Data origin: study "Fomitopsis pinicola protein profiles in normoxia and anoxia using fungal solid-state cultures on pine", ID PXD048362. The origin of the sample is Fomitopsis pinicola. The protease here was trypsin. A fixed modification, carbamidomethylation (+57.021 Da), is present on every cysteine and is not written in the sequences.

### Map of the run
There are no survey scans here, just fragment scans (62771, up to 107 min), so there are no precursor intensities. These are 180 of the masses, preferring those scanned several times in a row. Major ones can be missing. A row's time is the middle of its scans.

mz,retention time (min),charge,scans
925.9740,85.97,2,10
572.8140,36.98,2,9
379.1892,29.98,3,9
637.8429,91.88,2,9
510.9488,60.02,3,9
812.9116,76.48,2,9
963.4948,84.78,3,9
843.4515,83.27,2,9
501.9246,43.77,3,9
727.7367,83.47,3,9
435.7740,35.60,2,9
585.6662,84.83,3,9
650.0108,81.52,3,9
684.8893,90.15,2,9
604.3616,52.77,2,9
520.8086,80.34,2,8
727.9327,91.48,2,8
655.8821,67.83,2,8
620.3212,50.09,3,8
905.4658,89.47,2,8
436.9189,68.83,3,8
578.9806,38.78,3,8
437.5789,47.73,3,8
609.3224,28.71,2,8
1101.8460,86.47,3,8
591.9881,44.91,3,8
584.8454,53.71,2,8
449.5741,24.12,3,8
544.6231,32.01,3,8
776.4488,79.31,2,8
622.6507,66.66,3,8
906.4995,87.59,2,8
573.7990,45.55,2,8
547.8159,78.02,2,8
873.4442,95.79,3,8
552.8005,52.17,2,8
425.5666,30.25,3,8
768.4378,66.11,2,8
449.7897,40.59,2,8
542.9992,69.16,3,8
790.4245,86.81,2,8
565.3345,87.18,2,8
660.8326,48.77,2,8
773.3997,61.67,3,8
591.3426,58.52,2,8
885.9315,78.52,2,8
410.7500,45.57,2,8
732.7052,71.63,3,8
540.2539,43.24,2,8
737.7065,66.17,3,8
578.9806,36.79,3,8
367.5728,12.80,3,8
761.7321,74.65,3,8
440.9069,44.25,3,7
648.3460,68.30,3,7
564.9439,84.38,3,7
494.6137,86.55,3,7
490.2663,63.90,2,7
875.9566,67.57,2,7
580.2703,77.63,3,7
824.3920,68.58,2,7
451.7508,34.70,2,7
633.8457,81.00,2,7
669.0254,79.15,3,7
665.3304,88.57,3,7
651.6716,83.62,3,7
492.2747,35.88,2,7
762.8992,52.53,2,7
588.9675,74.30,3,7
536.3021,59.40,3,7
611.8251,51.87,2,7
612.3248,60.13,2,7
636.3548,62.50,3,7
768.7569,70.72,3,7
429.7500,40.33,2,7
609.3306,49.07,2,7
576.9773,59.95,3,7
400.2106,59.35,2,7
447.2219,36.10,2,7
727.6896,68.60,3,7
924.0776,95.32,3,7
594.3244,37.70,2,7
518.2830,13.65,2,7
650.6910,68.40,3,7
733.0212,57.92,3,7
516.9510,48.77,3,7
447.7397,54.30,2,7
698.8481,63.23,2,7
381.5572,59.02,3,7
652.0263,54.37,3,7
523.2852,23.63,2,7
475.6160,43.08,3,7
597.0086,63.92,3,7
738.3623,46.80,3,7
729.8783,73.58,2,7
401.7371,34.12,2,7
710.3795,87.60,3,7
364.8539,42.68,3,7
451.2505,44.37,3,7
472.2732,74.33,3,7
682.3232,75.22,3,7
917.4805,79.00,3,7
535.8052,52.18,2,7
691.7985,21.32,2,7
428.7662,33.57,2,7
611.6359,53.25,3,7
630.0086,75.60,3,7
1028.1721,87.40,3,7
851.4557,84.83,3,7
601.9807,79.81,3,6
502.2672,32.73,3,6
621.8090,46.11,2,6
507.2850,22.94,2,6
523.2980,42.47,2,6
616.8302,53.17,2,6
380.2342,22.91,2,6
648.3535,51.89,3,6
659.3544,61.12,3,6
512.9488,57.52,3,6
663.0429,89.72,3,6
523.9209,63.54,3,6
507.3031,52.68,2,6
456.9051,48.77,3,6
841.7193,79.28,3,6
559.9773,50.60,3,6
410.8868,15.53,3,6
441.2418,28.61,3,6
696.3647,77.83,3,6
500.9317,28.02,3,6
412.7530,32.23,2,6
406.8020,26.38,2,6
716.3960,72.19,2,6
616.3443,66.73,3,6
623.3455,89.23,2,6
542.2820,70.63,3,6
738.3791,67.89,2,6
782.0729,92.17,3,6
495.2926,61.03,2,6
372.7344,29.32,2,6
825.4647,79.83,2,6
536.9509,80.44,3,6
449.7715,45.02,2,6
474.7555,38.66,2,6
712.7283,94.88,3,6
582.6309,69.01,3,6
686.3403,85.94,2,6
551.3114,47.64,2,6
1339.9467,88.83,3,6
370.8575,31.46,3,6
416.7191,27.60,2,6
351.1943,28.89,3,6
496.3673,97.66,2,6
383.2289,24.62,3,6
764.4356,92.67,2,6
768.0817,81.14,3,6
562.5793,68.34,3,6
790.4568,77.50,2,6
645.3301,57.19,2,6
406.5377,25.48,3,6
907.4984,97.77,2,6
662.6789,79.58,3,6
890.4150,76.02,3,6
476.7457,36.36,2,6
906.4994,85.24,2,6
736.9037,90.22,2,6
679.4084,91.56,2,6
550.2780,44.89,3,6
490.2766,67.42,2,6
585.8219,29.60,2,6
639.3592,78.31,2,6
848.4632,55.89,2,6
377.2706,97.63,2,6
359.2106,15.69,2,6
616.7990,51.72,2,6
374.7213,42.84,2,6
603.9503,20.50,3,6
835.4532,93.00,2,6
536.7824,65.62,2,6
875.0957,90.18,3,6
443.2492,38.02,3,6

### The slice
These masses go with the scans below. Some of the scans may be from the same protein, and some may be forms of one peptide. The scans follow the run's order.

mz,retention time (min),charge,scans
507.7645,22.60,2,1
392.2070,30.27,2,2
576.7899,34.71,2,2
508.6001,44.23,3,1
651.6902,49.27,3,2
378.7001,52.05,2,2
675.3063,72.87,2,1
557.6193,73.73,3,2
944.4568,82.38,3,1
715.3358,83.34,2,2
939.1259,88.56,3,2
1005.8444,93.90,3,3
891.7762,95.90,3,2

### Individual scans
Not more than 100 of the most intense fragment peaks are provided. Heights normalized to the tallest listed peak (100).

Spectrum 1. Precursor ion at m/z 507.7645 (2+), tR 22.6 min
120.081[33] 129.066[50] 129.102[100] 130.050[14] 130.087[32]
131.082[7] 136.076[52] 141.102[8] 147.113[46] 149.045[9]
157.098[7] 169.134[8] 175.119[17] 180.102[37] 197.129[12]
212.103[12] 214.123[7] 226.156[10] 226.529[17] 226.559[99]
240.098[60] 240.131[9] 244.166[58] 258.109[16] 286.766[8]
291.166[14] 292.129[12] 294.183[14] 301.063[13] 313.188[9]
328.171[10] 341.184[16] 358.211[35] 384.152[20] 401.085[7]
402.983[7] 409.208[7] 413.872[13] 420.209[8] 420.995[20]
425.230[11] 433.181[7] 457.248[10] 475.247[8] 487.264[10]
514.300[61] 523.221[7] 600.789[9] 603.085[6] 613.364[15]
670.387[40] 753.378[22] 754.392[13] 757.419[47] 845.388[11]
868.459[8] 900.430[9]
Proposed sequence: (ac)-SQSGVGVNPK
Reliability: firm
Protein: Cofilin (FOMPIDRAFT_1024976, S8DWI5, Fomitopsis schrenkii)
Assigned peaks:
mz,ion
129.102,y1-H2O
130.050,b1
130.087,y1-NH3
147.113,y1
226.156,y2-H2O
240.098,b2-H2O
244.166,y2
258.109,b2
313.188,internal GVGV
341.184,y3-NH3
358.211,y3
384.152,b4-H2O
514.300,y5
613.364,y6
670.387,y7
757.419,y8
868.459,y9-NH3

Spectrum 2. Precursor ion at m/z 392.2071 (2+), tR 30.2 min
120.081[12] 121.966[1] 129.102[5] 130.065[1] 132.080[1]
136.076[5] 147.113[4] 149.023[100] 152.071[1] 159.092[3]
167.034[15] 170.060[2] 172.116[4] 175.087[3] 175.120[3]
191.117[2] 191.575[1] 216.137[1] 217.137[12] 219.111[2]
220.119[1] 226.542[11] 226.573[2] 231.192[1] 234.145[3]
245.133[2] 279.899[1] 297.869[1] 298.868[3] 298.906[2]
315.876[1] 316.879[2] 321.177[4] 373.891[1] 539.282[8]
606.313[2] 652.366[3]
Proposed sequence: MLFASSK
Reliability: firm
Protein: Cofilin (FOMPIDRAFT_1024976, S8DWI5, Fomitopsis schrenkii)
Assigned peaks:
mz,ion
120.081,F immonium
129.102,y1-H2O
147.113,y1
216.137,y2-H2O
217.137,a2
234.145,y2
245.133,b2
321.177,y3
539.282,y5
652.366,y6

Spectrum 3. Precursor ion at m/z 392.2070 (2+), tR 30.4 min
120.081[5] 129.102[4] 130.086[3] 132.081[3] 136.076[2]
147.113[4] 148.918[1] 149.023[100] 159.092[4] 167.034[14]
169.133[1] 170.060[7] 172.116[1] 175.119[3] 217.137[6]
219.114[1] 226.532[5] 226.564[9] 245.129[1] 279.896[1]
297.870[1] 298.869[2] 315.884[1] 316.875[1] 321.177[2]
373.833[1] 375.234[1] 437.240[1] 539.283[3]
Same precursor as scan 2 and at about the same time. Recurring here: that scan's b2, y1, y3 and y5.
Proposed sequence: MLFASSK
Reliability: good
Protein: Cofilin (FOMPIDRAFT_1024976, S8DWI5, Fomitopsis schrenkii)
Assigned peaks:
mz,ion
120.081,F immonium
129.102,y1-H2O
130.086,y1-NH3
147.113,y1
217.137,a2
245.129,b2
321.177,y3
539.283,y5

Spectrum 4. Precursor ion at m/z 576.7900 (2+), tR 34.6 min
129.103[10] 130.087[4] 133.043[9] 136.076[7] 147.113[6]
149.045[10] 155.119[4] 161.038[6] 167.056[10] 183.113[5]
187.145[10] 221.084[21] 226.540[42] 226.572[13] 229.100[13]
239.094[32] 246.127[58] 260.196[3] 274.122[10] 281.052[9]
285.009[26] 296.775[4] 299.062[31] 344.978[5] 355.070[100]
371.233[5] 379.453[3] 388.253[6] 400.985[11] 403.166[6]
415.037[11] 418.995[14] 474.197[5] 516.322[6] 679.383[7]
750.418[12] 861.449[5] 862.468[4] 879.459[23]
Proposed sequence: CLEAYQQLK
Reliability: firm
Protein: Cofilin (FOMPIDRAFT_1024976, S8DWI5, Fomitopsis schrenkii)
Assigned peaks:
mz,ion
129.103,y1-H2O
130.087,y1-NH3
133.043,a1
136.076,Y immonium
147.113,y1
246.127,a2
260.196,y2
274.122,b2
371.233,y3-NH3
388.253,y3
403.166,b3
474.197,b4
516.322,y4
679.383,y5
750.418,y6
861.449,y7-H2O
879.459,y7

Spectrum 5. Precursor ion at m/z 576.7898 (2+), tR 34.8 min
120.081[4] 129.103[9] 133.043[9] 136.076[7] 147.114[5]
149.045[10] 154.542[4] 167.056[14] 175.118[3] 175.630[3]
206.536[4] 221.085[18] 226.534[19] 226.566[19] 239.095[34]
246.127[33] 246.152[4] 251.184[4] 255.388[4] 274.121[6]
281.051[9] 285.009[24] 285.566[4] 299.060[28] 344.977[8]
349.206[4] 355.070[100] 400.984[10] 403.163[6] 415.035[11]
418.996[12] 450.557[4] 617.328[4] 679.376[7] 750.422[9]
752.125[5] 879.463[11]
Same precursor as scan 4 and at about the same time. Recurring here: that scan's b2, b3, y1, y5, y6 and y7.
Proposed sequence: CLEAYQQLK
Reliability: firm
Protein: Cofilin (FOMPIDRAFT_1024976, S8DWI5, Fomitopsis schrenkii)
Assigned peaks:
mz,ion
129.103,y1-H2O
133.043,a1
136.076,Y immonium
147.114,y1
246.127,a2
274.121,b2
403.163,b3
679.376,y5
750.422,y6
879.463,y7

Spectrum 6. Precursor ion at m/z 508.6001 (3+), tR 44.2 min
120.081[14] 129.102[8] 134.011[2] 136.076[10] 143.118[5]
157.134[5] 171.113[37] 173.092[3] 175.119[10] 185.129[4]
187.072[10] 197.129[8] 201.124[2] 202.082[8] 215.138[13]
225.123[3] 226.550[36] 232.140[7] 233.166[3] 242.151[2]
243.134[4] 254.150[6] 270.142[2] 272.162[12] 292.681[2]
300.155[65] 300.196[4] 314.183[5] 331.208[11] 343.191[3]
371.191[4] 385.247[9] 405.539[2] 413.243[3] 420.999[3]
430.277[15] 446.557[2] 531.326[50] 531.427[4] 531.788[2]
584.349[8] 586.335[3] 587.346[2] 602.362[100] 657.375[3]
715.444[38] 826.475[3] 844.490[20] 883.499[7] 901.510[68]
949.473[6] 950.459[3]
Proposed sequence: SNIFLYEAPKGER
Reliability: good
Protein: Uncharacterized protein (DAEQUDRAFT_763780, A0A165S5E7, Daedalea quercina)
Assigned peaks:
mz,ion
120.081,F immonium
136.076,Y immonium
175.119,y1
202.082,b2
531.788,y9(2+)
586.335,y5
657.375,y6
949.473,y8
Probable second peptide in the scan: IGEIATVVGR (2+, m/z 507.80): b2 171.113, y2 232.140, b3 300.155, y3 331.208, b4 413.243, y4 430.277, y5 531.326, y6 602.362, y7 715.444, y8 844.490, y9 901.510

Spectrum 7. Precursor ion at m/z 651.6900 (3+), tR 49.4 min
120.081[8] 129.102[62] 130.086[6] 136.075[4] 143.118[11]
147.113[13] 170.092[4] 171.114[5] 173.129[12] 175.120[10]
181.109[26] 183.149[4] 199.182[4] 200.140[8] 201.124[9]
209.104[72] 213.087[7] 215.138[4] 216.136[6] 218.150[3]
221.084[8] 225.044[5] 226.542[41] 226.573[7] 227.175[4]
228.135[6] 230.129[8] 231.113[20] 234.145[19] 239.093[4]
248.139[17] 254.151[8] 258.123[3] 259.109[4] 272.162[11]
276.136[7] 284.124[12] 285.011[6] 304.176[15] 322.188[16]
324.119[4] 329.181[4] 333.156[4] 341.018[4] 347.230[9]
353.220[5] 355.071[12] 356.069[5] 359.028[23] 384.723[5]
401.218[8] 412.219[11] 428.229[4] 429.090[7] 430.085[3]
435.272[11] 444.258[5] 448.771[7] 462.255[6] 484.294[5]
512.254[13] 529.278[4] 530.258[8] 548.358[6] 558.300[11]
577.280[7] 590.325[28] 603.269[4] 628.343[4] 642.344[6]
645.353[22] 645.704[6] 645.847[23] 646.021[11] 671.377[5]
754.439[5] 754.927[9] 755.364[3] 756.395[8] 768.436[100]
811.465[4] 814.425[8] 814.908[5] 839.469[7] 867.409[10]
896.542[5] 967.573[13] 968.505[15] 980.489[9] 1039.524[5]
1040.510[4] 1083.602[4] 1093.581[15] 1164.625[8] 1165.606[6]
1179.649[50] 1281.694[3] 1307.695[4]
Proposed sequence: KPAPLGYTNDKGHNTLVK
Reliability: tentative
Protein: Protein MON2 homolog (DAEQUDRAFT_470892, A0A165MYG0, Daedalea quercina), if the peptide is right
Assigned peaks:
mz,ion
129.102,y1-H2O
130.086,y1-NH3
136.075,Y immonium
147.113,y1
384.723,y7(2+)
448.771,y8(2+)
529.278,b10(2+)
646.021,parent-NH3(3+)
768.436,y7
896.542,y8
1039.524,b10-H2O
1040.510,b10-NH3

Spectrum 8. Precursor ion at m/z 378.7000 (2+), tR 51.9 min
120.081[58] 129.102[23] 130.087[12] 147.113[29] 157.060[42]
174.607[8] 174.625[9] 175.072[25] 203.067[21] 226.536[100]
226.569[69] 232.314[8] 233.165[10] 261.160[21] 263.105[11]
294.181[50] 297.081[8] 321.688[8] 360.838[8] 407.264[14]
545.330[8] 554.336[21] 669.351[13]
Proposed sequence: not identified

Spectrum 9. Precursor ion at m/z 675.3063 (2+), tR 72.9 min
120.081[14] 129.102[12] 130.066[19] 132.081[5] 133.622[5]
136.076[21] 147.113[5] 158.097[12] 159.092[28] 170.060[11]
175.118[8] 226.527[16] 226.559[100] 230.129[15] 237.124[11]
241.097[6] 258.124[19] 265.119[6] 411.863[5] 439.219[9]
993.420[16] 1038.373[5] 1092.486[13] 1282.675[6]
Proposed sequence: WAVYDFEYEK
Reliability: good
Protein: Cofilin (FOMPIDRAFT_1024976, S8DWI5, Fomitopsis schrenkii)
Assigned peaks:
mz,ion
120.081,F immonium
129.102,y1-H2O
136.076,Y immonium
147.113,y1
159.092,W immonium
230.129,a2
258.124,b2
439.219,y3
993.420,y7
1092.486,y8

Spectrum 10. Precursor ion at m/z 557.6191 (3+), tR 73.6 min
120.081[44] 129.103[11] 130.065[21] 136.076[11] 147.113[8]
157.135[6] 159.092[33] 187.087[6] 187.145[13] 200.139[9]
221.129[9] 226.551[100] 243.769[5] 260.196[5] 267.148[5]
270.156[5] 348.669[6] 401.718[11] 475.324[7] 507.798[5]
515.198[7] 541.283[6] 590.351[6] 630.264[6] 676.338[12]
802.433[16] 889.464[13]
Proposed sequence: ITFFSWSPDDSKIK
Reliability: good
Protein: Cofilin (FOMPIDRAFT_1024976, S8DWI5, Fomitopsis schrenkii)
Assigned peaks:
mz,ion
120.081,F immonium
129.103,y1-H2O
147.113,y1
159.092,W immonium
187.145,a2
260.196,y2
401.718,y7(2+)
475.324,y4
590.351,y5
802.433,y7
889.464,y8

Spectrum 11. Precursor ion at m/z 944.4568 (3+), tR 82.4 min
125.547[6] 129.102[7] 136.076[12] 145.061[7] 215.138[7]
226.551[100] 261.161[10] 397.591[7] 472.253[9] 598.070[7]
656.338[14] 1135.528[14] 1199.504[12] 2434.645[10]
Proposed sequence: SGITTNAIAPALIEETNMM(ox)SNPSPEAR
Reliability: speculative
Could also be: SGITTNAIAPALIEETNM(ox)MSNPSPEAR [speculative]
Protein: 3-oxoacyl-[acyl-carrier-protein] reductase (DAEQUDRAFT_720991, A0A165TXY3, Daedalea quercina), if the peptide is right
Assigned peaks, taking the likeliest candidate:
mz,ion
145.061,b2
472.253,y4
656.338,y6

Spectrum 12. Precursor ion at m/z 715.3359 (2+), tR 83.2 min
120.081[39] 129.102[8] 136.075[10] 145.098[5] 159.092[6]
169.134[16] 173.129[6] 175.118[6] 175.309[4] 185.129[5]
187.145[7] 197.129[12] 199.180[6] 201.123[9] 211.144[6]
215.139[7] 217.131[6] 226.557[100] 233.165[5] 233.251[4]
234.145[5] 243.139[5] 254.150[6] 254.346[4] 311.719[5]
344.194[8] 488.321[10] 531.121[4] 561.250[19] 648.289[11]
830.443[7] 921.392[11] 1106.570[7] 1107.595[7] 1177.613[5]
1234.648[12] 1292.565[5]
Relative to scan 10, this peptide measures about 241.18 Da lighter. Shifted by that mass: that scan's y4 to 234.145 (y2 here), y7 to 561.250 (y5 here), y8 to 648.289 (y6 here).
Proposed sequence: ITFFSWSPDDSK
Reliability: good
Protein: Cofilin (FOMPIDRAFT_1024976, S8DWI5, Fomitopsis schrenkii)
Assigned peaks:
mz,ion
120.081,F immonium
129.102,y1-H2O
159.092,W immonium
187.145,a2
197.129,b2-H2O
215.139,b2
234.145,y2
344.194,b3-H2O
561.250,y5
648.289,y6
921.392,y8

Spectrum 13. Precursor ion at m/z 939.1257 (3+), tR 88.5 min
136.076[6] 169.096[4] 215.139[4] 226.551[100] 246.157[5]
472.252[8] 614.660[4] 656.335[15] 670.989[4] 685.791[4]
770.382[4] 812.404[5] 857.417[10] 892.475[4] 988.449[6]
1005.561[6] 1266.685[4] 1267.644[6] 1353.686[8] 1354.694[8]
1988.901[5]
Proposed sequence: SGITTNAIAPALIEETNMMSNPSPEAR
Reliability: tentative
Protein: 3-oxoacyl-[acyl-carrier-protein] reductase (DAEQUDRAFT_720991, A0A165TXY3, Daedalea quercina), if the peptide is right
Assigned peaks:
mz,ion
246.157,y2
472.252,y4
656.335,y6
770.382,y7
812.404,b9-NH3
857.417,y8
988.449,y9

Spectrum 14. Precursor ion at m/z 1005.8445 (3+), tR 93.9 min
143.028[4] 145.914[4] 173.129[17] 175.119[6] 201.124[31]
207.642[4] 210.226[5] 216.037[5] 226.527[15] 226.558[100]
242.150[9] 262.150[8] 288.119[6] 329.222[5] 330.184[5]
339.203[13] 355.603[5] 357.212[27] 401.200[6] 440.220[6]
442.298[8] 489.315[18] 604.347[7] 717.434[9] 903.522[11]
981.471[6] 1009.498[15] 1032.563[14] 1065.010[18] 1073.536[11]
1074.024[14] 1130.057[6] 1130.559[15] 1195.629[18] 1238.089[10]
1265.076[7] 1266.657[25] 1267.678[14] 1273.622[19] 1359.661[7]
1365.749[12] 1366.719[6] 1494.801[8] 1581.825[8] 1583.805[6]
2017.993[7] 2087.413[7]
Proposed sequence: SLVGIASEIQGTDYSEVAYESVLDKVSR
Reliability: firm
Protein: Cofilin (FOMPIDRAFT_1024976, S8DWI5, Fomitopsis schrenkii)
Assigned peaks:
mz,ion
173.129,a2
175.119,y1
201.124,b2
242.150,internal IQ
262.150,y2
288.119,internal ASE
339.203,b4-H2O
357.212,b4
489.315,y4
604.347,y5
717.434,y6
903.522,y8
1009.498,y18(2+)
1032.563,y9
1065.010,y19-NH3(2+)
1073.536,y19(2+)
1130.057,y20(2+)
1130.559,y20(2+)+i
1195.629,y10
1238.089,y22(2+)
1266.657,y11
1273.622,y23(2+)
1365.749,y12
1494.801,y13
1581.825,y14
2017.993,y18

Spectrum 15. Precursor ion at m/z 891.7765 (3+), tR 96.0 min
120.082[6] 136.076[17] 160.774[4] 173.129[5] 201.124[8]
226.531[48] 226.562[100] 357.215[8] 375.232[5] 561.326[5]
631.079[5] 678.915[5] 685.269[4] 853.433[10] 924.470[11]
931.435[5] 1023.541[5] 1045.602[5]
Compared with scan 14, the neutral mass is about 342.20 Da lighter. Recurring here: that scan's b2 and b4. Shifted by that mass: that scan's y8 to 561.326 (y5 here), y10 to 853.433 (y7 here), y11 to 924.470 (y8 here), y12 to 1023.541 (y9 here).
Proposed sequence: SLVGIASEIQGTDYSEVAYESVLDK
Reliability: good
Protein: Cofilin (FOMPIDRAFT_1024976, S8DWI5, Fomitopsis schrenkii)
Assigned peaks:
mz,ion
136.076,Y immonium
173.129,a2
201.124,b2
357.215,b4
561.326,y5
853.433,y7
924.470,y8
1023.541,y9

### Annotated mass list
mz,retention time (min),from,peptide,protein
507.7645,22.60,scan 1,(ac)-SQSGVGVNPK,Cofilin (S8DWI5)
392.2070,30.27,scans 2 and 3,MLFASSK,Cofilin (S8DWI5)
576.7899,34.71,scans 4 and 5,CLEAYQQLK,Cofilin (S8DWI5)
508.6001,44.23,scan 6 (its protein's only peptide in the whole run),SNIFLYEAPKGER,Uncharacterized protein (A0A165S5E7) (rests on one peptide)
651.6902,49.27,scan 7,KPAPLGYTNDKGHNTLVK (only a guess),"Protein MON2 homolog (A0A165MYG0), if the peptide is right"
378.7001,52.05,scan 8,unlabelled,-
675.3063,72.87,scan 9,WAVYDFEYEK,Cofilin (S8DWI5)
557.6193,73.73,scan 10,ITFFSWSPDDSKIK,Cofilin (S8DWI5)
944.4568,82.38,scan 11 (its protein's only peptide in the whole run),SGITTNAIAPALIEETNMM(ox)SNPSPEAR (only a guess),"3-oxoacyl-[acyl-carrier-protein] reductase (A0A165TXY3), if the peptide is right (rests on one peptide)"
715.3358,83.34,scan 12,ITFFSWSPDDSK,Cofilin (S8DWI5)
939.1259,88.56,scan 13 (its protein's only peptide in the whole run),SGITTNAIAPALIEETNMMSNPSPEAR (uncertain),"3-oxoacyl-[acyl-carrier-protein] reductase (A0A165TXY3), if the peptide is right (rests on one peptide)"
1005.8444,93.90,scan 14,SLVGIASEIQGTDYSEVAYESVLDKVSR,Cofilin (S8DWI5)
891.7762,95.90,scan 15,SLVGIASEIQGTDYSEVAYESVLDK,Cofilin (S8DWI5)

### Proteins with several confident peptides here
- Scans 1, 2, 3, 4, 5, 9, 10, 12, 14 and 15: 8 peptides of Cofilin (FOMPIDRAFT_1024976, S8DWI5, Fomitopsis schrenkii). These scans cover residues 2-20, 64-73, 82-95, 98-104 and 110-137 of its 140 residues.